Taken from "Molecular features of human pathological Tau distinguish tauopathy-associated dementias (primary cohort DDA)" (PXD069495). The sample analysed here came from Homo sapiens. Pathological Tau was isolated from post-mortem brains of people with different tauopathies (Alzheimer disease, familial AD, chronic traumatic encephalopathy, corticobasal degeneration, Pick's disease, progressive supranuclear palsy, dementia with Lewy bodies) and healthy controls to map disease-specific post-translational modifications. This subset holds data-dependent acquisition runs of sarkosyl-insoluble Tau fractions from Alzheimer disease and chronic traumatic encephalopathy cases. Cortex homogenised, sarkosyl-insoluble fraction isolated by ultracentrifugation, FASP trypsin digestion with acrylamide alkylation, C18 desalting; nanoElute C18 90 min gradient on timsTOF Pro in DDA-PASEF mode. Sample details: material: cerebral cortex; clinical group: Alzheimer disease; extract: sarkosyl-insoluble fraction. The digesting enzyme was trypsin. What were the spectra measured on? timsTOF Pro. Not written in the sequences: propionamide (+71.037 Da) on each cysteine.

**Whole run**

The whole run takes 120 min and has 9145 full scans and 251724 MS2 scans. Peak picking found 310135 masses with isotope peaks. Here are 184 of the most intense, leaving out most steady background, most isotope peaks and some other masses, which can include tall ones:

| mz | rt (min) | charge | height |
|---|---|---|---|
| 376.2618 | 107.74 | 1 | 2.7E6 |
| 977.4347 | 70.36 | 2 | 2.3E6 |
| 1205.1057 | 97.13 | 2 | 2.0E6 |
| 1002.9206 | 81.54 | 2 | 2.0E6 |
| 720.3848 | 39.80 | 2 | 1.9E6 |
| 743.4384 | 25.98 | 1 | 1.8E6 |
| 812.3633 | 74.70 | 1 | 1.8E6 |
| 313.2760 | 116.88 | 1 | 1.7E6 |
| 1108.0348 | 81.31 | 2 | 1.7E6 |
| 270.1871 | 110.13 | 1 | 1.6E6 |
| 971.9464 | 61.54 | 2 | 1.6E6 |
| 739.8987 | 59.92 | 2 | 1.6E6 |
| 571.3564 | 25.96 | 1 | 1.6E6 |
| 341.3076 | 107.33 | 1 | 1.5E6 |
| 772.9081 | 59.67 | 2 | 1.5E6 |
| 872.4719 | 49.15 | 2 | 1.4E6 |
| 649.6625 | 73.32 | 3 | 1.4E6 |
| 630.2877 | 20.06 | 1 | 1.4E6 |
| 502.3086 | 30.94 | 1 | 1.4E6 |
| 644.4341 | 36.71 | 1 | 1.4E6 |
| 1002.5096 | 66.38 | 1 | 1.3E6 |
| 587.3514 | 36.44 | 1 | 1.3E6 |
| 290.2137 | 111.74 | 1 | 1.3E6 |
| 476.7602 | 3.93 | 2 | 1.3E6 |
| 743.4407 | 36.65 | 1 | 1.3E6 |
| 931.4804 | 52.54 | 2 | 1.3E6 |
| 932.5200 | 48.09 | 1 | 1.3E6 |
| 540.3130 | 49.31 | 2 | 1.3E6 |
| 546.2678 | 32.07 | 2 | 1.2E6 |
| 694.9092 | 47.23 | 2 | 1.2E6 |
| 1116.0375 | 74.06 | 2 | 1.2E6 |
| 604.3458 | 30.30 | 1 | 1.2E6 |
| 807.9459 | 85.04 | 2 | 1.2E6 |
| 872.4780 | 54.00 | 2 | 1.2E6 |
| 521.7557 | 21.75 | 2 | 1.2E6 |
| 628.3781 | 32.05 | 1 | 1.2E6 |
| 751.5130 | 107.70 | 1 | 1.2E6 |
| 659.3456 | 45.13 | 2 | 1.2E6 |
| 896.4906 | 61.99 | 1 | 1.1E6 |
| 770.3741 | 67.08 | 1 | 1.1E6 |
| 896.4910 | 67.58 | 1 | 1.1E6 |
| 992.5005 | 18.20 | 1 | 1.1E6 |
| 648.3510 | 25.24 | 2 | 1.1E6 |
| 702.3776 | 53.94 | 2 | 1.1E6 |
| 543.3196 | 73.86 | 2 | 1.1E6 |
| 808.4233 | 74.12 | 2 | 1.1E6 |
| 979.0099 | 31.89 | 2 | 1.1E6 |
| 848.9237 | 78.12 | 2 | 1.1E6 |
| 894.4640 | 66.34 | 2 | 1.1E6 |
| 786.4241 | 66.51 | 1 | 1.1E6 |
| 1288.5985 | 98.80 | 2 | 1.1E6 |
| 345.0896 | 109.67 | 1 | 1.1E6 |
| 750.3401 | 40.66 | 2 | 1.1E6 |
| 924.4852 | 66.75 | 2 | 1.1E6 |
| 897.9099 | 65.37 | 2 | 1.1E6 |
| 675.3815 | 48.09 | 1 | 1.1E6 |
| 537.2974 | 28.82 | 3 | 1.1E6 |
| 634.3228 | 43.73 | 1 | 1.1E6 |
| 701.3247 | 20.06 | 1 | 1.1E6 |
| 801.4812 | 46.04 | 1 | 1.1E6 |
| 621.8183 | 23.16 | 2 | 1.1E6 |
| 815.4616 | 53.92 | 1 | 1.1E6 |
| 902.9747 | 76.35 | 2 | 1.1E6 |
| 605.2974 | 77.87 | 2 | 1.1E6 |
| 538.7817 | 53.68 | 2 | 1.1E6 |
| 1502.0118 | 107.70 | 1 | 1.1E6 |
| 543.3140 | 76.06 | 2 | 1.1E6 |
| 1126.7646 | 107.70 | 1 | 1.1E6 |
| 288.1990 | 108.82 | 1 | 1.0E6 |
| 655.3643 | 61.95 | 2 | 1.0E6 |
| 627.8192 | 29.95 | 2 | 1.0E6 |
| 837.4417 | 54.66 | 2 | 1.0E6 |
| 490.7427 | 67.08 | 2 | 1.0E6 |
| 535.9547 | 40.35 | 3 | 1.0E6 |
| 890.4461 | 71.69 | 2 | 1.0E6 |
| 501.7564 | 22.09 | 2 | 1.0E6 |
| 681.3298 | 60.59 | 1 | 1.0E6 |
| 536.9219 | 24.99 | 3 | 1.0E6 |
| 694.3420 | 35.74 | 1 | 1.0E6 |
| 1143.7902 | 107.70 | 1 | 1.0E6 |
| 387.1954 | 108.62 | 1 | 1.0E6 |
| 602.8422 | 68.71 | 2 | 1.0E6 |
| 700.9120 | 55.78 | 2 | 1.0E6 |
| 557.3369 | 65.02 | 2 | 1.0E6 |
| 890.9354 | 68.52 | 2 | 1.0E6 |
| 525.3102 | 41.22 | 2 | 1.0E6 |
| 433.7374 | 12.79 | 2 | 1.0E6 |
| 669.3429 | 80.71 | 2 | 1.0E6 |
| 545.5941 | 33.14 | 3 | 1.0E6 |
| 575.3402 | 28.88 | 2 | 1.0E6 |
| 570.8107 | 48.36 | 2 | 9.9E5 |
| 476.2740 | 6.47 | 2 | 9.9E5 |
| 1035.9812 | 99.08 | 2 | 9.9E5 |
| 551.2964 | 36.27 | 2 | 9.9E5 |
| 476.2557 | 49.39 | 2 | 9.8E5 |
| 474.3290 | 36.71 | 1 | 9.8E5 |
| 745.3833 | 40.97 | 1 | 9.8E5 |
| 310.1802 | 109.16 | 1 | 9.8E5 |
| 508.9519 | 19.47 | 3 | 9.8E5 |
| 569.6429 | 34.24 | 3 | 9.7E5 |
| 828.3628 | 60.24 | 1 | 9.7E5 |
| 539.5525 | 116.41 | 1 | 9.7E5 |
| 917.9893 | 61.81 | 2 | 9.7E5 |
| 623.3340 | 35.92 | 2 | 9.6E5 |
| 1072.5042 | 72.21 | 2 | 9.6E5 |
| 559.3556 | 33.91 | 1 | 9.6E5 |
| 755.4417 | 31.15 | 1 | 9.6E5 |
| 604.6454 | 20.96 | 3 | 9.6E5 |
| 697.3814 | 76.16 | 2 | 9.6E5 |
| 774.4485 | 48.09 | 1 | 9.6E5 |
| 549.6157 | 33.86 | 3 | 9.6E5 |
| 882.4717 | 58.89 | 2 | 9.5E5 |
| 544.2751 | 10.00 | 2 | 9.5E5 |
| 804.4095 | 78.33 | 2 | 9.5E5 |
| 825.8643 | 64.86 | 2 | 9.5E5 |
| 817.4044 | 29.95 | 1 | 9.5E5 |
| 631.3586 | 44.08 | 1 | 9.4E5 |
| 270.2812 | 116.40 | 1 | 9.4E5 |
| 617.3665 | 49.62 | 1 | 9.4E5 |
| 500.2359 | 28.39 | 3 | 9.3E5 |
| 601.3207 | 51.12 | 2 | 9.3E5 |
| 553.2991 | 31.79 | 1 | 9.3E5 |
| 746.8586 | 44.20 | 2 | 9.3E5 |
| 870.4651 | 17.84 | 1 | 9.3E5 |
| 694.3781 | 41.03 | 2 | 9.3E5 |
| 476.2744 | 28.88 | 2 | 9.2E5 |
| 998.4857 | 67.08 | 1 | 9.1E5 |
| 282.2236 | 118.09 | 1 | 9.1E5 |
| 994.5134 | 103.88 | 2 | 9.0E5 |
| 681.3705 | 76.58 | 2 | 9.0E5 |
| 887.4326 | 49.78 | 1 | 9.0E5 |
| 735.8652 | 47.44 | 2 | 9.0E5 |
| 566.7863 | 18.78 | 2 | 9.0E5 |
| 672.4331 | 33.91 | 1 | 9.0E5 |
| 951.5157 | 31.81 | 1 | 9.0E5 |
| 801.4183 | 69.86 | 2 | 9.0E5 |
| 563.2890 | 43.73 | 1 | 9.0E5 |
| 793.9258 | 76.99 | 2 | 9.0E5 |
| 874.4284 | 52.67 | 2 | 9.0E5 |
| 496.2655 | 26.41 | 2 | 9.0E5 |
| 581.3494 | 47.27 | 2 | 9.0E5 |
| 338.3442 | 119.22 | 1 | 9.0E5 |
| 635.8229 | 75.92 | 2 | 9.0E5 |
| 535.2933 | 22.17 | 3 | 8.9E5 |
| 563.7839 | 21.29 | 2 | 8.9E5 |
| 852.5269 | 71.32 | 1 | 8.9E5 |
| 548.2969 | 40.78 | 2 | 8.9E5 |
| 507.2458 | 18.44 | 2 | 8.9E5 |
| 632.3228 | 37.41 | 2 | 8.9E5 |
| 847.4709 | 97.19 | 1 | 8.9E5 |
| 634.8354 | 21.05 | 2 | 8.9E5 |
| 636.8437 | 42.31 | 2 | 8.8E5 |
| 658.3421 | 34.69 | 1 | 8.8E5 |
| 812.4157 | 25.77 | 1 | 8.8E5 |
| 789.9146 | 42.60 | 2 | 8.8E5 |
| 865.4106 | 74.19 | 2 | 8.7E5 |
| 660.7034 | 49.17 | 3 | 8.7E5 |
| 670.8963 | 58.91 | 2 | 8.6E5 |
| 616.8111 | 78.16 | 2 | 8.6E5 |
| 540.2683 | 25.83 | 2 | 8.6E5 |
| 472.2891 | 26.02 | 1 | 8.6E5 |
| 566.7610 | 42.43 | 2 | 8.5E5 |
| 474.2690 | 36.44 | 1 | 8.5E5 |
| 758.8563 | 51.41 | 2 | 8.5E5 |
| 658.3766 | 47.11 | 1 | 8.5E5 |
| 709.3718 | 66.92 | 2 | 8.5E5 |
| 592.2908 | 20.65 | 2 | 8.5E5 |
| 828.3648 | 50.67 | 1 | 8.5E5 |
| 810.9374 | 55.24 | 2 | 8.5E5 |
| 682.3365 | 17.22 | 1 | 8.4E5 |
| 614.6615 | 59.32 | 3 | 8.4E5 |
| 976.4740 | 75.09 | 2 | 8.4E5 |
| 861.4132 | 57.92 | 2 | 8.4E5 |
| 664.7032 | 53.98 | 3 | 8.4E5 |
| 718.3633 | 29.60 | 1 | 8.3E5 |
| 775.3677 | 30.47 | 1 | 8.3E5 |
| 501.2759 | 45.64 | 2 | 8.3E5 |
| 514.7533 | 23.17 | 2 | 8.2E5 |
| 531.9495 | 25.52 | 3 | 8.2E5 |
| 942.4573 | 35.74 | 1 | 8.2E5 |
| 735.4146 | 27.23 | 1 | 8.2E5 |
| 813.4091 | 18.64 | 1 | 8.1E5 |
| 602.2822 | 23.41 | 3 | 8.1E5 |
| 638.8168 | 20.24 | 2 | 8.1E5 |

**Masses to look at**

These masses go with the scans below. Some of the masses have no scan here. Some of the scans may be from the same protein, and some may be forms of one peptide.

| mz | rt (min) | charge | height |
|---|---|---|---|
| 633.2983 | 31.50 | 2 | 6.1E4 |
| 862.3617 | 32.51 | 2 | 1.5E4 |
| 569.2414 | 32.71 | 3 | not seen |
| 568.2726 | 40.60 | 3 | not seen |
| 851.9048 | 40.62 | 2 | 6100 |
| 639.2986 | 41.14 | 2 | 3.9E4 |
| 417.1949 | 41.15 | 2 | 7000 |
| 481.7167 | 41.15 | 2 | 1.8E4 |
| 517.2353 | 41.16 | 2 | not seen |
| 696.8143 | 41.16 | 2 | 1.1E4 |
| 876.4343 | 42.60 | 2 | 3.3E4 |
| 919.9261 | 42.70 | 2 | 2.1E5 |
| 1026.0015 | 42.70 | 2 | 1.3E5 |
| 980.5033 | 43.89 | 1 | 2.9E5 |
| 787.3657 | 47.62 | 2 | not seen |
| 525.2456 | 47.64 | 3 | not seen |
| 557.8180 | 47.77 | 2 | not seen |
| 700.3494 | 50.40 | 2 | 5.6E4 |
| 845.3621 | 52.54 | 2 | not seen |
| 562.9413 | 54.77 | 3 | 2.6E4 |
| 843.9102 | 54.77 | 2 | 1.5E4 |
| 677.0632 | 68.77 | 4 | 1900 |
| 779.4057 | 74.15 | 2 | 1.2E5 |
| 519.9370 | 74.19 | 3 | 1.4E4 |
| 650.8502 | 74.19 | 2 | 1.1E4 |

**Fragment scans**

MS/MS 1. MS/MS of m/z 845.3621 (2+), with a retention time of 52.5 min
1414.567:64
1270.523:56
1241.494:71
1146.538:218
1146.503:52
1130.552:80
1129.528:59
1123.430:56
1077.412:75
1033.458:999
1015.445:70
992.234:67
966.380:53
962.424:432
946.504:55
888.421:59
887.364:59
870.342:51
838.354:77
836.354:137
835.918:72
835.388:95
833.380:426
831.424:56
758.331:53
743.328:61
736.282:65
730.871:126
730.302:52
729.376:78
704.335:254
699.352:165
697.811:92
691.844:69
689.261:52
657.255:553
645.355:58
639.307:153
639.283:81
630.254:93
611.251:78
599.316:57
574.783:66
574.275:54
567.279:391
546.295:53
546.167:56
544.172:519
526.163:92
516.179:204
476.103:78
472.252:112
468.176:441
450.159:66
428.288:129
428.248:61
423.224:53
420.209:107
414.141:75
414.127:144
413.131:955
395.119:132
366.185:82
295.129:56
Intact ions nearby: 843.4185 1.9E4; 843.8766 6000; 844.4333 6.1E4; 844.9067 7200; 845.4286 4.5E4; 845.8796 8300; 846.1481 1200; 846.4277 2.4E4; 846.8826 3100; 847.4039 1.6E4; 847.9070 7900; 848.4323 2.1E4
Match: (pyro)-EGEDMIAEEHFGSEK
Confidence in the match: 0.75
Other contenders: none of these - 0.25
Assigned peaks: 395.119 (b4-H2O) | 413.131 (b4) | 420.209 (y4) | 516.179 (a5) | 526.163 (b5-H2O) | 544.172 (b5) | 567.279 (y5) | 657.255 (b6) | 704.335 (y6) | 833.380 (y7) | 836.354 (p-H2O^2) | 962.424 (y8) | 1015.445 (y9-H2O) | 1033.458 (y9) | 1123.430 (b10) | 1129.528 (y10-NH3) | 1146.538 (y10) | 1414.567 (b13)

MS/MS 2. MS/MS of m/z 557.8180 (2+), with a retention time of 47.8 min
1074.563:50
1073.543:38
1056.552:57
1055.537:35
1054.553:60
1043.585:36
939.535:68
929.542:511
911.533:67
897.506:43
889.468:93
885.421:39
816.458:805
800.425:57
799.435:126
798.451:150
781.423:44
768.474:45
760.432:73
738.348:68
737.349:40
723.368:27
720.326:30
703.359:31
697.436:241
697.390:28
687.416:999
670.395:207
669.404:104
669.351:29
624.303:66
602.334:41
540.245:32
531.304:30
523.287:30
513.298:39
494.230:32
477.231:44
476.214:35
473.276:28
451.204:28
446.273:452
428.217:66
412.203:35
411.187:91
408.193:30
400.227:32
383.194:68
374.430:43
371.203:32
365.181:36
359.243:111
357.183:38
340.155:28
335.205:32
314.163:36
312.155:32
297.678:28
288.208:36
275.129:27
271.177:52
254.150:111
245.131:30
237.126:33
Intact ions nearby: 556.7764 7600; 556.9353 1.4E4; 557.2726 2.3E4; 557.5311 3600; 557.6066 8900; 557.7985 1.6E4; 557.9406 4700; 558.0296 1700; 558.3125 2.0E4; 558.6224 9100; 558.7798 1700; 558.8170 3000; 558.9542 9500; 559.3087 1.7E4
Match: ANLEQLSAIR
Confidence in the match: 0.99
Assigned peaks: 271.177 (a3) | 335.205 (y6-H2O^2) | 359.243 (y3) | 411.187 (b4-NH3) | 428.217 (b4) | 446.273 (y4) | 513.298 (y9-H2O^2) | 669.351 (b6) | 669.404 (y6-H2O) | 670.395 (y6-NH3) | 687.416 (y6) | 798.451 (y7-H2O) | 799.435 (y7-NH3) | 816.458 (y7) | 911.533 (y8-H2O) | 929.542 (y8) | 1043.585 (y9)

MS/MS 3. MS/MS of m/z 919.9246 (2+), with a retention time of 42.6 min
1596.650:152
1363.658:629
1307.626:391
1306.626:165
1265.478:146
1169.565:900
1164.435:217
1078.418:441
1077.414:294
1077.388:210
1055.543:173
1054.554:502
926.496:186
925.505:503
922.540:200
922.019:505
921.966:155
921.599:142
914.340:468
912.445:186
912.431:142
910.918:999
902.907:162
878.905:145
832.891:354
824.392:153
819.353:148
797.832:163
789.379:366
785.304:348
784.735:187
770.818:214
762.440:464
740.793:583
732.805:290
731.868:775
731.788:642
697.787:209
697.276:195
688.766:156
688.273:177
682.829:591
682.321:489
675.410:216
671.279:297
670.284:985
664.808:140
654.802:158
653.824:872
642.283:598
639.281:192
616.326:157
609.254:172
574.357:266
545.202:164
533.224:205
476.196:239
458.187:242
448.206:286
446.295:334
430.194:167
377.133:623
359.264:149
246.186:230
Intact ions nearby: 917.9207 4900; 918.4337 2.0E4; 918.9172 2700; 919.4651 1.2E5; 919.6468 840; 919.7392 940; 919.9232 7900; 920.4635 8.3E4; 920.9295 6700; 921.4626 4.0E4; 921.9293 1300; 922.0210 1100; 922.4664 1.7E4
Match: SSSDVGHDEYSTQSLVK
Confidence in the match: 0.99
Assigned peaks: 246.186 (y2) | 359.264 (y3) | 377.133 (b4) | 446.295 (y4) | 448.206 (a5) | 458.187 (b5-H2O) | 476.196 (b5) | 533.224 (b6) | 545.202 (HDEY internal) | 574.357 (y5) | 642.283 (a7) | 653.824 (y11^2) | 670.284 (b7) | 675.410 (y6) | 682.321 (y12^2) | 682.829 (y12^2 iso1) | 688.273 (b13-H2O^2) | 688.766 (b13-NH3^2) | 697.276 (b13^2) | 731.788 (b14-H2O^2) | 731.868 (y13^2) | 740.793 (b14^2) | 762.440 (y7) | 785.304 (b8) | 789.379 (y14^2) | 824.392 (y15-NH3^2) | 832.891 (y15^2) | 910.918 (p-H2O^2) | 914.340 (b9) | 925.505 (y8) | 1054.554 (y9) | 1077.414 (b10) | 1164.435 (b11) | 1169.565 (y10) | 1265.478 (b12) | 1306.626 (y11) | 1363.658 (y12)

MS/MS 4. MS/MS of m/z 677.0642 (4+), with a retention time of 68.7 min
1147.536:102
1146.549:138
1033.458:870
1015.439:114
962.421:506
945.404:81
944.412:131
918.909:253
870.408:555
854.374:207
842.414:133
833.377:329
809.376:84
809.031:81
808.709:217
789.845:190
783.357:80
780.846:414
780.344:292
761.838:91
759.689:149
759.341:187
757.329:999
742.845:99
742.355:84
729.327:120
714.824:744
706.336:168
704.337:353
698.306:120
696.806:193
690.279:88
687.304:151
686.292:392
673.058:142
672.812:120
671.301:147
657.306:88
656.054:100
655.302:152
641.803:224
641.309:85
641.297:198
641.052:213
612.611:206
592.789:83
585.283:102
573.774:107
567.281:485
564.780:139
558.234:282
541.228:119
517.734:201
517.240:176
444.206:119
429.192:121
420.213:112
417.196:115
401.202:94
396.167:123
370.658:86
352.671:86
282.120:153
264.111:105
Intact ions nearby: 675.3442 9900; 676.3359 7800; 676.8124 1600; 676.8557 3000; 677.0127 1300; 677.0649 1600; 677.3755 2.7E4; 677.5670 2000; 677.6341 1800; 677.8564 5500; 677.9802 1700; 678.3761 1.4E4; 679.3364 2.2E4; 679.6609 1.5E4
Match: SGHFEQAIKEGEDMIAEEHFGSEK
Confidence in the match: 0.99
Assigned peaks: 264.111 (b3-H2O) | 282.120 (b3) | 352.671 (y6^2) | 370.658 (b7-NH3^2) | 417.196 (y7^2) | 420.213 (y4) | 429.192 (b4) | 517.240 (y9^2) | 558.234 (b5) | 564.780 (y10-H2O^2) | 567.281 (y5) | 573.774 (y10^2) | 592.789 (b11^2) | 612.611 (y16^3) | 641.052 (y22^4) | 655.302 (y23^4) | 657.306 (b12^2) | 672.812 (p-NH3^4) | 673.058 (p-NH3^4 iso1) | 686.292 (b6) | 687.304 (y6-NH3) | 696.806 (y12^2) | 704.337 (y6) | 714.824 (b13^2) | 757.329 (b7) | 759.689 (y20^3) | 780.344 (b14^2) | 780.846 (y14-H2O^2) | 789.845 (y14^2) | 808.709 (y21^3) | 833.377 (y7) | 842.414 (a8) | 854.374 (y15^2) | 870.408 (b8) | 944.412 (y8-H2O) | 945.404 (y8-NH3) | 962.421 (y8) | 1015.439 (y9-H2O) | 1033.458 (y9) | 1146.549 (y10)

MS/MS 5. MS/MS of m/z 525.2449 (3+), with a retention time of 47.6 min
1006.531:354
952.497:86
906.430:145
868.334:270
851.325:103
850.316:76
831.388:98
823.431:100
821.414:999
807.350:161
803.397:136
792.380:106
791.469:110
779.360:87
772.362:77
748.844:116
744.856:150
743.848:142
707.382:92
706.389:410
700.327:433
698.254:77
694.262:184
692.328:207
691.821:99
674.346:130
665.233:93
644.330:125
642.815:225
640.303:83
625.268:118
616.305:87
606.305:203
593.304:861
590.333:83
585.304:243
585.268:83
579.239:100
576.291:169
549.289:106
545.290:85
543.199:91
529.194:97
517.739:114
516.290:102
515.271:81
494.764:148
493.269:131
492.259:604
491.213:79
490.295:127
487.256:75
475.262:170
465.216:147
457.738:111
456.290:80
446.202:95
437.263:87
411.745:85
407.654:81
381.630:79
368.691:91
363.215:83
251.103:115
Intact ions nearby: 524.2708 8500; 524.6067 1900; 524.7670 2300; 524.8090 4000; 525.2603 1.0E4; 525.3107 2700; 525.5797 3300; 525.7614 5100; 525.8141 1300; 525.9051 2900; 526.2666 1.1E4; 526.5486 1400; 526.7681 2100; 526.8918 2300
Match: SSDDYGKDLTSVMR
Confidence in the match: 0.99
Assigned peaks: 475.262 (y8^2) | 491.213 (b9^2) | 492.259 (y4) | 494.764 (y9-H2O^2) | 576.291 (y5-NH3) | 585.304 (y10^2) | 593.304 (y5) | 642.815 (y11^2) | 691.821 (y12-NH3^2) | 700.327 (y12^2) | 706.389 (y6) | 743.848 (y13^2) | 803.397 (y7-H2O) | 821.414 (y7) | 850.316 (b8-H2O) | 868.334 (b8) | 1006.531 (y9)

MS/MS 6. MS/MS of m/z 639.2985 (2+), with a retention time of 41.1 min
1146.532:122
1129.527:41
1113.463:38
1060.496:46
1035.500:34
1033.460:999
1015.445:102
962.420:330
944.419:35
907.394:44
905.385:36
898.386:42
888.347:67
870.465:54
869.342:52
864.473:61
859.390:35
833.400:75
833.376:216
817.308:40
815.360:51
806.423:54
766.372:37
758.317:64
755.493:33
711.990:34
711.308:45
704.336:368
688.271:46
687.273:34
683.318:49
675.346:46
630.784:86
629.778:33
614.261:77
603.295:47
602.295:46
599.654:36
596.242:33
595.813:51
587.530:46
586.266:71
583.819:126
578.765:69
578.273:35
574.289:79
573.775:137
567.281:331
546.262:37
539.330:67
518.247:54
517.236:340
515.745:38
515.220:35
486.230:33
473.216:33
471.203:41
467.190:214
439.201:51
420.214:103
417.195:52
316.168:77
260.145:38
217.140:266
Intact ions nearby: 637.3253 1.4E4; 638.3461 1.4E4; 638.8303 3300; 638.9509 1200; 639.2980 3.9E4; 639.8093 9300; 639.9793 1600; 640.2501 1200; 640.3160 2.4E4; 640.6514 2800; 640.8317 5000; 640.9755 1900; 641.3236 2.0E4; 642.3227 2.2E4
Compared with scan 4, the neutral mass is about 1427.65 Da lighter. The peaks in common include scan 4's y6, y7, y7^2, y8, y9, y9^2, y10 and y10^2.
Match: MIAEEHFGSEK
Confidence in the match: 0.99
Assigned peaks: 217.140 (a2) | 316.168 (b3) | 417.195 (y7^2) | 420.214 (y4) | 467.190 (AEEH internal) | 517.236 (y9^2) | 567.281 (y5) | 573.775 (y10^2) | 630.784 (p-NH3^2) | 683.318 (a6) | 704.336 (y6) | 711.308 (b6) | 815.360 (y7-H2O) | 833.376 (y7) | 944.419 (y8-H2O) | 962.420 (y8) | 1015.445 (y9-H2O) | 1033.460 (y9) | 1113.463 (b10-H2O) | 1129.527 (y10-NH3) | 1146.532 (y10)

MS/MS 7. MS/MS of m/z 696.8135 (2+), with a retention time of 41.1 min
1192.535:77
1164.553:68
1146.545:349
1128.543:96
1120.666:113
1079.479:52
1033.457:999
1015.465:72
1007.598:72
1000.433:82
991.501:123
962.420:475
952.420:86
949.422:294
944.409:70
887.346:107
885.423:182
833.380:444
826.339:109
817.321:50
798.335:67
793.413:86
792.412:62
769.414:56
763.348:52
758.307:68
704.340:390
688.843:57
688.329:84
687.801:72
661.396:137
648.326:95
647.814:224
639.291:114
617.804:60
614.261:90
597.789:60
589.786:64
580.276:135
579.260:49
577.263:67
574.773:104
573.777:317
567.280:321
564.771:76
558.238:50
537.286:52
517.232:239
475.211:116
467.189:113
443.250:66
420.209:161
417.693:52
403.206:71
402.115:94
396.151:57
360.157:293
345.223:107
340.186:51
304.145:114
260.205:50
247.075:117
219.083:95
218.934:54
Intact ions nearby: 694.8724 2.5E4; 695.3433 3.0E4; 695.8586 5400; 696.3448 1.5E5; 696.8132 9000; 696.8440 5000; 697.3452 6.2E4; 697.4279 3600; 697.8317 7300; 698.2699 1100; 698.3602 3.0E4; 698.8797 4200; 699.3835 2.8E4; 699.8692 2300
Compared with scan 6, the neutral mass is about 115.03 Da heavier. Shared peaks include that scan's y5, y6, y7, y8, y9, y9^2, y10 and y10^2. Shifted by that mass: that scan's b6 to 826.339 (b7 here).
Match: DMIAEEHFGSEK
Confidence in the match: 0.99
Assigned peaks: 219.083 (a2) | 247.075 (b2) | 360.157 (b3) | 396.151 (EEH internal) | 420.209 (y4) | 467.189 (AEEH internal) | 517.232 (y9^2) | 564.771 (y10-H2O^2) | 567.280 (y5) | 573.777 (y10^2) | 639.291 (y11^2) | 687.801 (p-H2O^2) | 704.340 (y6) | 826.339 (b7) | 833.380 (y7) | 944.409 (y8-H2O) | 962.420 (y8) | 1033.457 (y9) | 1128.543 (y10-H2O) | 1146.545 (y10)

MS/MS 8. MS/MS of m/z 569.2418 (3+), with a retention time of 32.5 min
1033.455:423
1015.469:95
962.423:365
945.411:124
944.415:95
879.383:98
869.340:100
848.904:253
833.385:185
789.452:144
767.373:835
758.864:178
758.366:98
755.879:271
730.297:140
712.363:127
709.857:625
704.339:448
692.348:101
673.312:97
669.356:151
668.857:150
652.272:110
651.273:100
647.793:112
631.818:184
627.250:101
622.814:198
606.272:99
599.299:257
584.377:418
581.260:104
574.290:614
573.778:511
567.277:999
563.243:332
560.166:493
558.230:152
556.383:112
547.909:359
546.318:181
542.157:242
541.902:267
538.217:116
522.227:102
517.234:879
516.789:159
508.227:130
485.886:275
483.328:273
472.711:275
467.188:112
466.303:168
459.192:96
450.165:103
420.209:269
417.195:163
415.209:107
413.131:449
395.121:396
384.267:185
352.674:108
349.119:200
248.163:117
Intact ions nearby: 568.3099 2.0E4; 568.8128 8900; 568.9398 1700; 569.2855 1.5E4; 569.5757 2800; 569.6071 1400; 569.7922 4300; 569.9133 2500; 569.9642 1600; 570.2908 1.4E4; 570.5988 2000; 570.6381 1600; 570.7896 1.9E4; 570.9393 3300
Against scan 7, the neutral mass is about 313.09 Da heavier. The peaks in common include scan 7's y4, y5, y6, y7, y8, y9, y9^2 and y10^2. Shifted by that mass: scan 7's b2 to 560.166 (b5 here).
Match: (pyro)-EGEDM(ox)IAEEHFGSEK
Confidence in the match: 0.70
Other contenders: none of these - 0.30
Assigned peaks: 352.674 (y6^2) | 395.121 (b4-H2O) | 413.131 (b4) | 417.195 (y7^2) | 420.209 (y4) | 467.188 (AEEH internal) | 472.711 (y8-H2O^2) | 508.227 (y9-H2O^2) | 517.234 (y9^2) | 542.157 (b5-H2O) | 547.909 (p-CH4SO^3) | 560.166 (b5) | 563.243 (p-H2O^3) | 567.277 (y5) | 573.778 (y10^2) | 704.339 (y6) | 833.385 (y7) | 944.415 (y8-H2O) | 945.411 (y8-NH3) | 962.423 (y8) | 1033.455 (y9)

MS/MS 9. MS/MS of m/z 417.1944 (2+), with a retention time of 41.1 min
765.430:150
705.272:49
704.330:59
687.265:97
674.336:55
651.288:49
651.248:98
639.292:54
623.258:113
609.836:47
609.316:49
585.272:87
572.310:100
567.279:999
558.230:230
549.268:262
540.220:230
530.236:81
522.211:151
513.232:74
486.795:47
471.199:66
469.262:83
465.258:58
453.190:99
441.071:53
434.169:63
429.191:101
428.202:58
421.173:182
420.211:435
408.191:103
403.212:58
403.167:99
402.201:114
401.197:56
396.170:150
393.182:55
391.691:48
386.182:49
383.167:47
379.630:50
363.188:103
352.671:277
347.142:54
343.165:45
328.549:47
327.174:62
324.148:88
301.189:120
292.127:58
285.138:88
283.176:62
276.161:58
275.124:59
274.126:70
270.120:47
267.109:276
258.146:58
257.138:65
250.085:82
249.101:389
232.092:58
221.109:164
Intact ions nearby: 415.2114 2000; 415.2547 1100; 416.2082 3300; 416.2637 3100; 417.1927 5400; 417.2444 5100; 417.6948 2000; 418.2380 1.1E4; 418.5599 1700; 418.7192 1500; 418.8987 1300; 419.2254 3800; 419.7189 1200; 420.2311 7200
Relative to scan 6, the neutral mass is about 444.21 Da lighter. Recurring here: that scan's y4, y5 and y6.
Match: EHFGSEK
Confidence in the match: 0.99
Assigned peaks: 249.101 (b2-H2O) | 258.146 (y2-H2O) | 267.109 (b2) | 292.127 (FGS internal) | 352.671 (y6^2) | 363.188 (y3) | 386.182 (a3) | 396.170 (b3-H2O) | 402.201 (y4-H2O) | 408.191 (p-H2O^2) | 420.211 (y4) | 421.173 (FGSE internal) | 429.191 (HFGS internal) | 453.190 (b4-H2O) | 471.199 (b4) | 530.236 (a5) | 540.220 (b5-H2O) | 549.268 (y5-H2O) | 558.230 (b5) | 567.279 (y5) | 687.265 (b6) | 704.330 (y6)

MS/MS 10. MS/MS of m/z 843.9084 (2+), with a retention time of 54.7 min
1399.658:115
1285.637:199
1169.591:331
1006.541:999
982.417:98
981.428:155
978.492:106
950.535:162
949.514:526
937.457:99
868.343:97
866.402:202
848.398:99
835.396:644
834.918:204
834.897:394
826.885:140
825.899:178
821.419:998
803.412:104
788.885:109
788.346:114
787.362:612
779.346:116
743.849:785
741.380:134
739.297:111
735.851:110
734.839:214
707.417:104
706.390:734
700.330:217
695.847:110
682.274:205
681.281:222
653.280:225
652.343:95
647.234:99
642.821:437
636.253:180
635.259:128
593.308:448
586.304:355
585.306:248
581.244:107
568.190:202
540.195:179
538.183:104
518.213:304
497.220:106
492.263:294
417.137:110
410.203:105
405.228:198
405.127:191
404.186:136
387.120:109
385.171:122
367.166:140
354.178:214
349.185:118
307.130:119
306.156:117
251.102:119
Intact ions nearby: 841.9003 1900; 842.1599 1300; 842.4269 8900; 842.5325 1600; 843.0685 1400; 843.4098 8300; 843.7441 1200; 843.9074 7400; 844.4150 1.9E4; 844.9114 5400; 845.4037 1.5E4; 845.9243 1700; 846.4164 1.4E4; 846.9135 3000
Against scan 5, this peptide measures about 113.09 Da heavier. Recurring here: scan 5's y5, y6, y7, y9, y10^2, y11^2, y12^2 and y13^2. Moved by the same mass: scan 5's b8 to 981.428 (b9 here).
Match: LSSDDYGKDLTSVMR
Confidence in the match: 0.99
Assigned peaks: 306.156 (y2) | 385.171 (b4-H2O) | 405.127 (SSDD internal) | 405.228 (y3) | 492.263 (y4) | 518.213 (b5) | 585.306 (y10^2) | 593.308 (y5) | 642.821 (y11^2) | 653.280 (a6) | 681.281 (b6) | 700.330 (y12^2) | 706.390 (y6) | 734.839 (y13-H2O^2) | 743.849 (y13^2) | 787.362 (y14^2) | 803.412 (y7-H2O) | 821.419 (y7) | 834.897 (p-H2O^2) | 835.396 (p-NH3^2) | 866.402 (b8) | 949.514 (y8) | 981.428 (b9) | 1006.541 (y9) | 1169.591 (y10) | 1399.658 (y12)

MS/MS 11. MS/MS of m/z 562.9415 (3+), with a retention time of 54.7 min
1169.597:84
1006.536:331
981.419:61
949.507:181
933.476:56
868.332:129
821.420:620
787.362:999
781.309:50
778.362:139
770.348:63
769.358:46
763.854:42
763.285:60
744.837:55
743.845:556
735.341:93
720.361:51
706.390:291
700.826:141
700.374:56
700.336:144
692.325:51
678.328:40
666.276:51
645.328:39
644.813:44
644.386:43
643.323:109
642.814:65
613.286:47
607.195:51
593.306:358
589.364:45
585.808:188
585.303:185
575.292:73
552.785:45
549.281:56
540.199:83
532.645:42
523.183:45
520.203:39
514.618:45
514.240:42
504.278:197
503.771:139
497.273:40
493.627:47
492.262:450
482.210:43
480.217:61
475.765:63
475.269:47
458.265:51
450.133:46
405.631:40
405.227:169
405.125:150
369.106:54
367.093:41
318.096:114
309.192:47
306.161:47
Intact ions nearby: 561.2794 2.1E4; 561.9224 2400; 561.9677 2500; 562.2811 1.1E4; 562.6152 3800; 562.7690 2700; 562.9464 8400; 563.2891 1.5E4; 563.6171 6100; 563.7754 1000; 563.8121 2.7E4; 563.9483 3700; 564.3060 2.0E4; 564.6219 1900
Same neutral mass as scan 10, at another charge and at about the same time. Recurring here: that scan's y8, y9, y10, y10^2, y11^2, y12^2, y13^2 and y14^2.
Match: LSSDDYGKDLTSVMR
Confidence in the match: 0.99
Assigned peaks: 306.161 (y2) | 318.096 (SDD internal) | 405.125 (SSDD internal) | 405.227 (y3) | 458.265 (KDLT internal) | 475.269 (y8^2) | 482.210 (b9-H2O^2) | 492.262 (y4) | 503.771 (y9^2) | 575.292 (y5-H2O) | 585.303 (y10^2) | 585.808 (y10^2 iso1) | 593.306 (y5) | 642.814 (y11^2) | 700.336 (y12^2) | 706.390 (y6) | 735.341 (y13-NH3^2) | 743.845 (y13^2) | 778.362 (y14-H2O^2) | 787.362 (y14^2) | 821.420 (y7) | 949.507 (y8) | 981.419 (b9) | 1006.536 (y9) | 1169.597 (y10)

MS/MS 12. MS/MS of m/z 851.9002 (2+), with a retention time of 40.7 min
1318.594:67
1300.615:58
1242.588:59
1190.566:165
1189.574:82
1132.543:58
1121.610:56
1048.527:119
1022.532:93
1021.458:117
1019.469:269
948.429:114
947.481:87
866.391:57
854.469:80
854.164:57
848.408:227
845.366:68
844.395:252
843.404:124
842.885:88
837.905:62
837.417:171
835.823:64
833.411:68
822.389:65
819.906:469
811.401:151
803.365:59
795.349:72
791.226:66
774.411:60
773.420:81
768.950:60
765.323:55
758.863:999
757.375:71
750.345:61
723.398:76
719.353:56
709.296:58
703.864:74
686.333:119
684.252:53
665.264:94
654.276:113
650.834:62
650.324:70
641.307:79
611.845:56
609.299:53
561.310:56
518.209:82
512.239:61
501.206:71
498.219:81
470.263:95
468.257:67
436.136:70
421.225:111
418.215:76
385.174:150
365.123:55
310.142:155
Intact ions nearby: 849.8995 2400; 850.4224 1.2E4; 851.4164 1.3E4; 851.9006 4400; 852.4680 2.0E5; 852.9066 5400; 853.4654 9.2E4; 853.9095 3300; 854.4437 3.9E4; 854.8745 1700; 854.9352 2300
Against scan 11, the neutral mass is about 15.98 Da heavier. Moved by the same mass, divided by the ion's charge: that scan's y5 to 609.299, y7 to 837.417, y9 to 1022.532, y14^2 to 795.349.
Match: LSSDDYGKDLTSVM(ox)R
Confidence in the match: 0.99
Assigned peaks: 385.174 (b4-H2O) | 421.225 (y3) | 518.209 (b5) | 609.299 (y5) | 773.420 (y7-CH4SO) | 795.349 (y14^2) | 819.906 (p-CH4SO^2) | 837.417 (y7) | 842.885 (p-H2O^2) | 843.404 (p-NH3^2) | 866.391 (b8) | 947.481 (y8-H2O) | 1022.532 (y9) | 1300.615 (y11)

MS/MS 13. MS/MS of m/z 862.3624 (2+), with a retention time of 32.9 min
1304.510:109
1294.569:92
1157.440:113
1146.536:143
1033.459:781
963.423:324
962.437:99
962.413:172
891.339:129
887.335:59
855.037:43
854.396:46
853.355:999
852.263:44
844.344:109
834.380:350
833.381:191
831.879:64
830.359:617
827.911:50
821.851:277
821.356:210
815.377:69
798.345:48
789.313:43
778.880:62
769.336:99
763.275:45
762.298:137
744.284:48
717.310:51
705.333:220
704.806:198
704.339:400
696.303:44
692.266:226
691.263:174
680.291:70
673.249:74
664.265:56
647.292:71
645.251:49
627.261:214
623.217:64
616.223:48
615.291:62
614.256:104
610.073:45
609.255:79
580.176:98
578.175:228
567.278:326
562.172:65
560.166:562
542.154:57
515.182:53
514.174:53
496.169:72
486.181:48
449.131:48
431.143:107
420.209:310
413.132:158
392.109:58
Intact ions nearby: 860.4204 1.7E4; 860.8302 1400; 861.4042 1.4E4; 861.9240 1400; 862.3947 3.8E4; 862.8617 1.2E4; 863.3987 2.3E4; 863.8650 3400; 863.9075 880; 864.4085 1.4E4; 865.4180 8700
Relative to scan 7, this peptide measures about 331.10 Da heavier. Shared peaks include that scan's y4, y5, y6, y7, y8, y9 and y10. Moved by the same mass: scan 7's b2 to 578.175 (b5 here), b3 to 691.263 (b6 here), b7 to 1157.440 (b10 here).
Match: EGEDM(ox)IAEEHFGSEK
Confidence in the match: 0.99
Assigned peaks: 413.132 (b4-H2O) | 420.209 (y4) | 431.143 (b4) | 449.131 (GEDM(ox) internal) | 560.166 (b5-H2O) | 567.278 (y5) | 578.175 (b5) | 615.291 (y11-CH4SO^2) | 627.261 (b6-CH4SO) | 647.292 (y11^2) | 673.249 (b6-H2O) | 691.263 (b6) | 696.303 (y12-NH3^2) | 704.339 (y6) | 704.806 (y12^2) | 744.284 (b7-H2O) | 762.298 (b7) | 769.336 (y13^2) | 789.313 (b14^2) | 815.377 (y7-H2O) | 830.359 (p-CH4SO^2) | 833.381 (y7) | 853.355 (p-H2O^2) | 891.339 (b8) | 962.413 (y8) | 1033.459 (y9) | 1146.536 (y10) | 1157.440 (b10) | 1304.510 (b11)

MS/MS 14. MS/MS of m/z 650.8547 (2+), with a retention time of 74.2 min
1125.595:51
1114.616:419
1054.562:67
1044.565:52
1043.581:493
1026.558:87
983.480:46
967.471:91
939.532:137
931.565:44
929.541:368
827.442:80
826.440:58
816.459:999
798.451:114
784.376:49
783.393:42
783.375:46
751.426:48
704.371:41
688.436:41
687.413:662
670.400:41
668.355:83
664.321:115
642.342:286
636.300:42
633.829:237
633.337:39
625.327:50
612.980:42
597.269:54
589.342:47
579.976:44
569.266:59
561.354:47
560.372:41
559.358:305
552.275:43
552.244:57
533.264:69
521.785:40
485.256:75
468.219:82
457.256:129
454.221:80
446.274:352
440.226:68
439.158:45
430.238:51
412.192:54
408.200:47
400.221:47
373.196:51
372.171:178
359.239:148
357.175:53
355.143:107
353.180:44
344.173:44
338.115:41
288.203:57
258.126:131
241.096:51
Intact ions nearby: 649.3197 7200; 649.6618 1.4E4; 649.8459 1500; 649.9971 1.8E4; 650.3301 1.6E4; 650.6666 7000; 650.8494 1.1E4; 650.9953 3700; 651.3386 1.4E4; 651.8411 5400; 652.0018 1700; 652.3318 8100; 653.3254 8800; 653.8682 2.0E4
Against scan 2, the neutral mass is about 186.07 Da heavier. The peaks in common include scan 2's y3, y4, y6, y7, y8 and y9.
Match: WANLEQLSAIR
Confidence in the match: 0.99
Assigned peaks: 258.126 (b2) | 288.203 (y2) | 344.173 (a3) | 355.143 (b3-NH3) | 357.175 (NLE internal) | 359.239 (y3) | 372.171 (b3) | 400.221 (y7-NH3^2) | 446.274 (y4) | 457.256 (a4) | 468.219 (b4-NH3) | 485.256 (b4) | 559.358 (y5) | 597.269 (b5-NH3) | 642.342 (p-NH3^2) | 670.400 (y6-NH3) | 687.413 (y6) | 798.451 (y7-H2O) | 816.459 (y7) | 929.541 (y8) | 1026.558 (y9-NH3) | 1043.581 (y9) | 1114.616 (y10)

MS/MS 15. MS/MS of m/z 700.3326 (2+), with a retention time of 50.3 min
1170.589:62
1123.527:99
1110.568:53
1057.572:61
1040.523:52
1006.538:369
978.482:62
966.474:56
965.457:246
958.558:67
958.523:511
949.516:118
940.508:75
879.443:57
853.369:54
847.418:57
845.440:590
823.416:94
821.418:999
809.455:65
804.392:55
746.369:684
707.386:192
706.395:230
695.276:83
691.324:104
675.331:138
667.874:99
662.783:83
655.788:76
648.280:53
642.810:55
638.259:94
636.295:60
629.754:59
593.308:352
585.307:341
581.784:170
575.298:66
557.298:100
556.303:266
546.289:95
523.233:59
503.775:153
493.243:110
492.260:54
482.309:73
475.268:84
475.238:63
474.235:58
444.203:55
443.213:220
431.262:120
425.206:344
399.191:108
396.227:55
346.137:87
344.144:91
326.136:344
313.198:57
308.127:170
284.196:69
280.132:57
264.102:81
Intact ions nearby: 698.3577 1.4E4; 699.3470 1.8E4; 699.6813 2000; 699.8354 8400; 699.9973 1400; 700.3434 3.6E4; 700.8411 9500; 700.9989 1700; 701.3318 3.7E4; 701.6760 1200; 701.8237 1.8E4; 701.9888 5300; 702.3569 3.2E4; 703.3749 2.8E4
Relative to scan 5, the neutral mass is about 174.06 Da lighter. Recurring here: scan 5's y4, y5, y6, y7, y8^2, y9, y10^2 and y11^2.
Match: DDYGKDLTSVMR
Confidence in the match: 0.99
Assigned peaks: 475.238 (y4-NH3) | 475.268 (y8^2) | 492.260 (y4) | 503.775 (y9^2) | 575.298 (y5-H2O) | 585.307 (y10^2) | 593.308 (y5) | 642.810 (y11^2) | 691.324 (p-H2O^2) | 706.395 (y6) | 804.392 (y7-NH3) | 821.418 (y7) | 949.516 (y8) | 1006.538 (y9)

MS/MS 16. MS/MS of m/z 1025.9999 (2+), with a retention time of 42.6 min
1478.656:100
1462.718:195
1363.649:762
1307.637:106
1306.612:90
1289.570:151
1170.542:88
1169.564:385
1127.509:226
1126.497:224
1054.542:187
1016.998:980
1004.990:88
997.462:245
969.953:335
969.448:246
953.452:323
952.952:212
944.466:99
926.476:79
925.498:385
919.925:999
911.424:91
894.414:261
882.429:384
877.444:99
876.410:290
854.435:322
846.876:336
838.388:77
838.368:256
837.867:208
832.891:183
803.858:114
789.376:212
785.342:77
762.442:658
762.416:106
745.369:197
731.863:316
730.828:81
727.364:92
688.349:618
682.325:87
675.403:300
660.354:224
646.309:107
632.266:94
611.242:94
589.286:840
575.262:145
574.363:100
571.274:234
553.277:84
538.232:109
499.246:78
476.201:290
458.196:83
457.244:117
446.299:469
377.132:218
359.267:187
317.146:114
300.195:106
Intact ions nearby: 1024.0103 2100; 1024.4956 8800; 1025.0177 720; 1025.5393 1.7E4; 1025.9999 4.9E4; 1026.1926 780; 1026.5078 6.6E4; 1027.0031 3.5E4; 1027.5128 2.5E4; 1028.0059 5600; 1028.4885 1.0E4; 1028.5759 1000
Against scan 3, this peptide measures about 212.15 Da heavier. The two peak together, so the shorter may have broken off the longer in the ion source. The peaks in common include that scan's y9, y10, y11, y12, y12^2, y13^2, y14^2 and y15^2. Moved by the same mass: scan 3's b4 to 589.286 (b6 here), b5 to 688.349 (b7 here), b6 to 745.369 (b8 here), b7 to 882.429 (b9 here), b8 to 997.462 (b10 here).
Match: IVSSSDVGHDEYSTQSLVK
Confidence in the match: 0.99
Assigned peaks: 300.195 (b3) | 317.146 (STQ internal) | 359.267 (y3) | 377.132 (SSSD internal) | 446.299 (y4) | 571.274 (b6-H2O) | 574.363 (y5) | 589.286 (b6) | 660.354 (a7) | 675.403 (y6) | 682.325 (y12^2) | 688.349 (b7) | 727.364 (b8-H2O) | 731.863 (y13^2) | 745.369 (b8) | 762.442 (y7) | 789.376 (y14^2) | 832.891 (y15^2) | 837.867 (b16-H2O^2) | 838.368 (b16-NH3^2) | 846.876 (b16^2) | 854.435 (a9) | 876.410 (y16^2) | 882.429 (b9) | 894.414 (b17-H2O^2) | 911.424 (y17-NH3^2) | 919.925 (y17^2) | 925.498 (y8) | 952.952 (b18^2) | 953.452 (b18^2 iso1) | 969.448 (y18^2) | 969.953 (y18^2 iso1) | 997.462 (b10) | 1016.998 (p-H2O^2) | 1054.542 (y9) | 1126.497 (b11) | 1127.509 (b11 iso1) | 1169.564 (y10) | 1289.570 (b12) | 1306.612 (y11) | 1363.649 (y12) | 1462.718 (y13)

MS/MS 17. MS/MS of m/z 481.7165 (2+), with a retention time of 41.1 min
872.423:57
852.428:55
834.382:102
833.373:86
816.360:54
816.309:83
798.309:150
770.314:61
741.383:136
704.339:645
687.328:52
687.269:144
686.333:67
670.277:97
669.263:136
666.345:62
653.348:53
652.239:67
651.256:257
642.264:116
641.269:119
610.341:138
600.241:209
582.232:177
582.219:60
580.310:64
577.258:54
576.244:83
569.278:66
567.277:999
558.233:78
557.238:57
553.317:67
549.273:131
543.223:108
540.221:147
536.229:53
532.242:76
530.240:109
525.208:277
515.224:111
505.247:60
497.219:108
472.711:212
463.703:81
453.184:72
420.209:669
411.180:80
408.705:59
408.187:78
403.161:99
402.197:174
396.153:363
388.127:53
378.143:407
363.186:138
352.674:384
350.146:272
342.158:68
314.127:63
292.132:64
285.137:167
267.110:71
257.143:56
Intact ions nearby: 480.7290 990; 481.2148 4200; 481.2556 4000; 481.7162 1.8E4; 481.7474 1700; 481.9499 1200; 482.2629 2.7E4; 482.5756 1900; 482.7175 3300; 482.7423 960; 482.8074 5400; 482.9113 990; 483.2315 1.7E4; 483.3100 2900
Against scan 9, the neutral mass is about 129.04 Da heavier. The two peak together, so the shorter may have broken off the longer in the ion source. Recurring here: scan 9's y3, y4, y5, y6 and y6^2. Shifted by that mass: scan 9's b2 to 396.153 (b3 here), b4 to 600.241 (b5 here), b5 to 687.269 (b6 here), b6 to 816.309 (b7 here).
Match: EEHFGSEK
Confidence in the match: 0.99
Assigned peaks: 267.110 (EH internal) | 285.137 (HF internal) | 342.158 (HFG internal) | 352.674 (y6^2) | 363.186 (y3) | 378.143 (b3-H2O) | 396.153 (b3) | 402.197 (y4-H2O) | 408.187 (y7-H2O^2) | 420.209 (y4) | 472.711 (p-H2O^2) | 515.224 (a4) | 525.208 (b4-H2O) | 543.223 (b4) | 549.273 (y5-H2O) | 567.277 (y5) | 582.232 (b5-H2O) | 600.241 (b5) | 669.263 (b6-H2O) | 686.333 (y6-H2O) | 687.269 (b6) | 704.339 (y6) | 798.309 (b7-H2O) | 816.309 (b7) | 816.360 (y7-NH3) | 833.373 (y7)

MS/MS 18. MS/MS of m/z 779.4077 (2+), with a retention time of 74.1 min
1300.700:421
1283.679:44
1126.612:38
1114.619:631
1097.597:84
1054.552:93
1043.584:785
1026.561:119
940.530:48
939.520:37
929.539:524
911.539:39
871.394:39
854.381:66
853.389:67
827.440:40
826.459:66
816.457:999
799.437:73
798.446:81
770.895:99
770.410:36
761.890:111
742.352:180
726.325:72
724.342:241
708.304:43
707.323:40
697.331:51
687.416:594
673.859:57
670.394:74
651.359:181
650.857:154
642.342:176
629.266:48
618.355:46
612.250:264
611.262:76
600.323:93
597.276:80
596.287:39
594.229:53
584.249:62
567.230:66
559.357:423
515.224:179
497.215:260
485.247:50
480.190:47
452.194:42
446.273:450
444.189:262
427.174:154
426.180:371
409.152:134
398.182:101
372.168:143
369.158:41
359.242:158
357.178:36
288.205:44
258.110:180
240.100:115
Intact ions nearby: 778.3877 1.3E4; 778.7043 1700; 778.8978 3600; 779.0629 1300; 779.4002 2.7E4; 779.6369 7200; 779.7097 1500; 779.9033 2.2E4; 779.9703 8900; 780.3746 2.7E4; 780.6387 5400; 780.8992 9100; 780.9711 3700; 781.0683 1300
Compared with scan 14, this peptide measures about 257.11 Da heavier. Recurring here: that scan's y3, y4, y5, y6, y7, y8, y9 and y10. Moved by the same mass: scan 14's b2 to 515.224 (b4 here), b3 to 629.266 (b5 here), b4 to 742.352 (b6 here).
Match: EQWANLEQLSAIR
Confidence in the match: 0.99
Assigned peaks: 240.100 (b2-H2O) | 258.110 (b2) | 288.205 (y2) | 357.178 (NLE internal) | 359.242 (y3) | 372.168 (WAN internal) | 426.180 (b3-H2O) | 444.189 (b3) | 446.273 (y4) | 497.215 (b4-H2O) | 515.224 (b4) | 559.357 (y5) | 611.262 (b5-H2O) | 629.266 (b5) | 642.342 (y11-NH3^2) | 650.857 (y11^2) | 651.359 (y11^2 iso1) | 670.394 (y6-NH3) | 687.416 (y6) | 724.342 (b6-H2O) | 742.352 (b6) | 770.895 (p-NH3^2) | 798.446 (y7-H2O) | 799.437 (y7-NH3) | 816.457 (y7) | 853.389 (b7-H2O) | 871.394 (b7) | 911.539 (y8-H2O) | 929.539 (y8) | 1026.561 (y9-NH3) | 1043.584 (y9) | 1097.597 (y10-NH3) | 1114.619 (y10) | 1283.679 (y11-NH3) | 1300.700 (y11)

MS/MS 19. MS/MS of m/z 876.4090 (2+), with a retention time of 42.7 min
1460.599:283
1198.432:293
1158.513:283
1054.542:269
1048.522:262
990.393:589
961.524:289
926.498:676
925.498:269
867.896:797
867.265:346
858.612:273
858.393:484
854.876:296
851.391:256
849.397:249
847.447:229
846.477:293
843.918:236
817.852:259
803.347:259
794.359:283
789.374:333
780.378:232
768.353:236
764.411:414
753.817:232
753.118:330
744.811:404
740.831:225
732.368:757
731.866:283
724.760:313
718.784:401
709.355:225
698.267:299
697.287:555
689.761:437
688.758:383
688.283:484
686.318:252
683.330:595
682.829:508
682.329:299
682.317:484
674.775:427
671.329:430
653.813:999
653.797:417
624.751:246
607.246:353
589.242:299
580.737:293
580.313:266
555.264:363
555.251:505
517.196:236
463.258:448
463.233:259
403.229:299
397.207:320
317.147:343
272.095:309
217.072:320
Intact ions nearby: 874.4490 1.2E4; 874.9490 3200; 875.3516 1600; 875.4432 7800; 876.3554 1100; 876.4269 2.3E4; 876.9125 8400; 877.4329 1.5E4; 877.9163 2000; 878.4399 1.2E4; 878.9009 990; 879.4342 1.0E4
Against scan 3, this peptide measures about 87.03 Da lighter. Recurring here: that scan's y8, y9, y11^2, y12^2, y13^2 and y14^2. Shifted by that mass, divided by the ion's charge: that scan's b8 to 698.267 (b7 here), b10 to 990.393 (b9 here), b14^2 to 697.287 (b13^2 here).
Match: SSDVGHDEYSTQSLVK
Confidence in the match: 0.99
Assigned peaks: 317.147 (STQ internal) | 463.258 (y8^2) | 580.737 (b11-H2O^2) | 653.813 (y11^2) | 682.329 (y12^2) | 688.283 (b13-H2O^2) | 688.758 (b13-NH3^2) | 697.287 (b13^2) | 698.267 (b7) | 731.866 (y13^2) | 744.811 (b14-H2O^2) | 753.817 (b14^2) | 780.378 (y14-H2O^2) | 789.374 (y14^2) | 794.359 (b15-H2O^2) | 803.347 (b15^2) | 867.896 (p-NH3^2) | 925.498 (y8) | 990.393 (b9) | 1054.542 (y9)

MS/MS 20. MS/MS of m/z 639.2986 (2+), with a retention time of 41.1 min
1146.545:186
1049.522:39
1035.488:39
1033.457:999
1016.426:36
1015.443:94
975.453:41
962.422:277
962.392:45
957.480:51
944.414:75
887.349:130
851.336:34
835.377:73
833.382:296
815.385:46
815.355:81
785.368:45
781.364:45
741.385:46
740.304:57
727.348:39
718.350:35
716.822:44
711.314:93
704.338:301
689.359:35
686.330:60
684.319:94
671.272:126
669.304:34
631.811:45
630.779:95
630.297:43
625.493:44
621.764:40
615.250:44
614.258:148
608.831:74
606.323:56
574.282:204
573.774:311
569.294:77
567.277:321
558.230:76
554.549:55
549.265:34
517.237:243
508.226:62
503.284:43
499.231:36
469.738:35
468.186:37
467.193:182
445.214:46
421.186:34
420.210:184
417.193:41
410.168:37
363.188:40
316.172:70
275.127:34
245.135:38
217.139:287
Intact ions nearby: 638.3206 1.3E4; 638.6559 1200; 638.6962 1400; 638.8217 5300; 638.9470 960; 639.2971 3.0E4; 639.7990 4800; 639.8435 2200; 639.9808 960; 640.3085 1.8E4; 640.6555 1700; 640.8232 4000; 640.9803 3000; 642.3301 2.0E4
Same precursor as scan 6 and at about the same time. Shared peaks include scan 6's y6, y7, y7^2, y8, y9, y9^2, y10 and y10^2.
Match: MIAEEHFGSEK
Confidence in the match: 0.99
Assigned peaks: 217.139 (a2) | 245.135 (b2) | 316.172 (b3) | 363.188 (y3) | 417.193 (y7^2) | 420.210 (y4) | 445.214 (b4) | 467.193 (AEEH internal) | 508.226 (y9-H2O^2) | 517.237 (y9^2) | 549.265 (y5-H2O) | 567.277 (y5) | 573.774 (y10^2) | 630.297 (p-H2O^2) | 630.779 (p-NH3^2) | 686.330 (y6-H2O) | 704.338 (y6) | 711.314 (b6) | 833.382 (y7) | 944.414 (y8-H2O) | 962.422 (y8) | 1015.443 (y9-H2O) | 1016.426 (y9-NH3) | 1033.457 (y9) | 1146.545 (y10)

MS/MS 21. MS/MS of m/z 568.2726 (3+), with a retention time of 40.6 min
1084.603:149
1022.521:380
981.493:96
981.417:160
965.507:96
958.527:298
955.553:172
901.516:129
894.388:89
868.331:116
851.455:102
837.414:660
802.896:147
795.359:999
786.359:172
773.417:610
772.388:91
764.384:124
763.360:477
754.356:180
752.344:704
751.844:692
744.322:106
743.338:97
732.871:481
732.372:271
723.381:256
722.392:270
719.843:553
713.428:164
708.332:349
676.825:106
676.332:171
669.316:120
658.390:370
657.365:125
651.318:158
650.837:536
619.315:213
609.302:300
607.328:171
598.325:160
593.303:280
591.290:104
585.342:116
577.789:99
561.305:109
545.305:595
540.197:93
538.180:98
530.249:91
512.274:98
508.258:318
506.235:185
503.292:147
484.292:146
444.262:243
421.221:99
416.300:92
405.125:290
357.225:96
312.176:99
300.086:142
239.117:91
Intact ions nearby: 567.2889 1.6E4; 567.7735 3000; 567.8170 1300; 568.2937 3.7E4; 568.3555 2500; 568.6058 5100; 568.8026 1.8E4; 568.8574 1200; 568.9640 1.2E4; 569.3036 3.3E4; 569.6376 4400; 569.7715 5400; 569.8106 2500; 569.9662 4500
The same neutral mass as scan 12, at another charge and at about the same time. The peaks in common include scan 12's y3, y5, y7, y9 and y14^2.
Match: LSSDDYGKDLTSVM(ox)R
Confidence in the match: 0.99
Assigned peaks: 357.225 (y3-CH4SO) | 405.125 (SSDD internal) | 421.221 (y3) | 508.258 (y4) | 545.305 (y5-CH4SO) | 561.305 (y10-CH4SO^2) | 591.290 (y5-H2O) | 593.303 (y10^2) | 609.302 (y5) | 658.390 (y6-CH4SO) | 676.332 (y12-CH4SO^2) | 708.332 (y12^2) | 719.843 (y13-CH4SO^2) | 722.392 (y6) | 743.338 (y13-NH3^2) | 751.844 (y13^2) | 752.344 (y13^2 iso1) | 763.360 (y14-CH4SO^2) | 773.417 (y7-CH4SO) | 786.359 (y14-H2O^2) | 795.359 (y14^2) | 837.414 (y7) | 901.516 (y8-CH4SO) | 958.527 (y9-CH4SO) | 965.507 (y8) | 981.417 (b9) | 1022.521 (y9)

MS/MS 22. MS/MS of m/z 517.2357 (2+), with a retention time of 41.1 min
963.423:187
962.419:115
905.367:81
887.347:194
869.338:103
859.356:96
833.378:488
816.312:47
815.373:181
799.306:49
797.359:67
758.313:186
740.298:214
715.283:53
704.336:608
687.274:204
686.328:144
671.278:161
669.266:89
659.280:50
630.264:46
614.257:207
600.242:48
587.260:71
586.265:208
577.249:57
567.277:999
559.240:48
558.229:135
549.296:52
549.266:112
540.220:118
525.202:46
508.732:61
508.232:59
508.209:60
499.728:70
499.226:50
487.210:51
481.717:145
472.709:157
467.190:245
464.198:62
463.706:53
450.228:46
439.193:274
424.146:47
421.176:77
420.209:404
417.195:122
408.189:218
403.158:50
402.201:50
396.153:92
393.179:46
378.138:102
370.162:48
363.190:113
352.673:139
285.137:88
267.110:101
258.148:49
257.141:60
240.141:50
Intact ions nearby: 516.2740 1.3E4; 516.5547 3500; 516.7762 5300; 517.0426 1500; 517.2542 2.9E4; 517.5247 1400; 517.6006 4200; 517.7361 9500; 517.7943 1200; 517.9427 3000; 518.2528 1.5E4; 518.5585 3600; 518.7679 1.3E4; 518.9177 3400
Compared with scan 17, this peptide measures about 71.04 Da heavier. Recurring here: scan 17's y3, y4, y5, y6, y6^2 and y7. Shifted by that mass: that scan's b3 to 467.190 (b4 here), b4 to 614.257 (b5 here), b5 to 671.278 (b6 here), b6 to 758.313 (b7 here), b7 to 887.347 (b8 here).
Match: AEEHFGSEK
Confidence in the match: 0.99
Assigned peaks: 257.141 (HF-CO internal) | 258.148 (y2-H2O) | 267.110 (EH internal) | 285.137 (HF internal) | 352.673 (y6^2) | 363.190 (y3) | 396.153 (EEH internal) | 402.201 (y4-H2O) | 408.189 (y7-H2O^2) | 417.195 (y7^2) | 420.209 (y4) | 421.176 (FGSE internal) | 439.193 (a4) | 467.190 (b4) | 472.709 (y8-H2O^2) | 481.717 (y8^2) | 508.232 (p-H2O^2) | 508.732 (p-H2O^2 iso1) | 549.266 (y5-H2O) | 567.277 (y5) | 586.265 (a5) | 614.257 (b5) | 671.278 (b6) | 686.328 (y6-H2O) | 704.336 (y6) | 740.298 (b7-H2O) | 758.313 (b7) | 815.373 (y7-H2O) | 833.378 (y7) | 859.356 (a8) | 869.338 (b8-H2O) | 887.347 (b8) | 962.419 (y8)

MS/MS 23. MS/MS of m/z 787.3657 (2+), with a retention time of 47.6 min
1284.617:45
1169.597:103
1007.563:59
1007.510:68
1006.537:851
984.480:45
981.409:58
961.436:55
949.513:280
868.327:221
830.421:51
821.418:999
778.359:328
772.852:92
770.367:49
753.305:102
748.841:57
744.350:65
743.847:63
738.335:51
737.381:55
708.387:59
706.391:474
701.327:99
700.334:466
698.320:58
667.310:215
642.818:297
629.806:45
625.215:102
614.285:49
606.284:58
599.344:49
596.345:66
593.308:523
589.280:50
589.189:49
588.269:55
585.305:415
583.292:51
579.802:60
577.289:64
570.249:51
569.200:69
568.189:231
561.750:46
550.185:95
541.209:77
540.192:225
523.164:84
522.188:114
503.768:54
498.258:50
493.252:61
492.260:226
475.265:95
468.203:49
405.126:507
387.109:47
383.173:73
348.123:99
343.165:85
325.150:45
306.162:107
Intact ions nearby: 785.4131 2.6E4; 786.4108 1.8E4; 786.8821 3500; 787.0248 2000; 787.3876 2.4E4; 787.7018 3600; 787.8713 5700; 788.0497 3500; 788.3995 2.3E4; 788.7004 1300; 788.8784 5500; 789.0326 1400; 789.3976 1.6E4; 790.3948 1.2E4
The same neutral mass as scan 5, in a different charge state and at about the same time. The peaks in common include that scan's y6, y7, y8^2, y9, y10^2, y11^2, y12^2 and y13^2.
Match: SSDDYGKDLTSVMR
Confidence in the match: 0.99
Assigned peaks: 306.162 (y2) | 387.109 (b4-H2O) | 405.126 (b4) | 475.265 (y8^2) | 492.260 (y4) | 503.768 (y9^2) | 540.192 (a5) | 550.185 (b5-H2O) | 568.189 (b5) | 585.305 (y10^2) | 593.308 (y5) | 625.215 (b6) | 642.818 (y11^2) | 700.334 (y12^2) | 706.391 (y6) | 743.847 (y13^2) | 744.350 (y13^2 iso1) | 753.305 (b7) | 778.359 (p-H2O^2) | 821.418 (y7) | 868.327 (b8) | 949.513 (y8) | 981.409 (b9) | 1006.537 (y9) | 1169.597 (y10) | 1284.617 (y11)

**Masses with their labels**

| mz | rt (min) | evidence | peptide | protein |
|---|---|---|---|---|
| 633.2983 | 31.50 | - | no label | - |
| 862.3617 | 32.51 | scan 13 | EGEDM(ox)IAEEHFGSEK | SPTBN1 |
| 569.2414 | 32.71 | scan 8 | (pyro)-EGEDM(ox)IAEEHFGSEK (uncertain) | SPTBN1, if the peptide is right |
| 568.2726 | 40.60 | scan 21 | LSSDDYGKDLTSVM(ox)R | SPTBN1 |
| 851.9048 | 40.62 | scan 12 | LSSDDYGKDLTSVM(ox)R | SPTBN1 |
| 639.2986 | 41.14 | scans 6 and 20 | MIAEEHFGSEK | SPTBN1 |
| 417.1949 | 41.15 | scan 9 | EHFGSEK | SPTBN1 |
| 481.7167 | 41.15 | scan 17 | EEHFGSEK | SPTBN1 |
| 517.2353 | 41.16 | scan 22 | AEEHFGSEK | SPTBN1 |
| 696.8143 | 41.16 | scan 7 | DMIAEEHFGSEK | SPTBN1 |
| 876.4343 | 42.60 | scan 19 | SSDVGHDEYSTQSLVK | SPTBN1 |
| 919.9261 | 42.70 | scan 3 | SSSDVGHDEYSTQSLVK | SPTBN1 |
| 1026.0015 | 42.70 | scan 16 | IVSSSDVGHDEYSTQSLVK | SPTBN1 |
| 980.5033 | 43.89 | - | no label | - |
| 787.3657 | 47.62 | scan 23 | SSDDYGKDLTSVMR | SPTBN1 |
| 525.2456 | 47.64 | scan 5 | SSDDYGKDLTSVMR | SPTBN1 |
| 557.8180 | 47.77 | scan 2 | ANLEQLSAIR | SPTBN1 |
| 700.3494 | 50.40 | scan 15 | DDYGKDLTSVMR | SPTBN1 |
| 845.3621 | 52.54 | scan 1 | (pyro)-EGEDMIAEEHFGSEK (uncertain) | SPTBN1, if the peptide is right |
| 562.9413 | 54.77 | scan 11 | LSSDDYGKDLTSVMR | SPTBN1 |
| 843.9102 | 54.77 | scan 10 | LSSDDYGKDLTSVMR | SPTBN1 |
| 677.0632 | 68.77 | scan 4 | SGHFEQAIKEGEDMIAEEHFGSEK | SPTBN1 |
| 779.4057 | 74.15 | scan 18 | EQWANLEQLSAIR | SPTBN1 |
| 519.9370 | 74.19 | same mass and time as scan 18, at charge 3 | EQWANLEQLSAIR | SPTBN1 |
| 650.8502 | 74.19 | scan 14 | WANLEQLSAIR | SPTBN1 |

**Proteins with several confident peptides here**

- Scans 2, 3, 4, 5, 6, 7, 9, 10, 11, 12, 13, 14, 15, 16, 17, 18, 19, 20, 21, 22 and 23: 16 peptides of Spectrin beta chain, non-erythrocytic 1 (SPTBN1, Q01082). These scans cover residues 661-675, 691-714, 724-736 and 766-784 of its 2364 residues. Scans 1 and 8 may belong here too.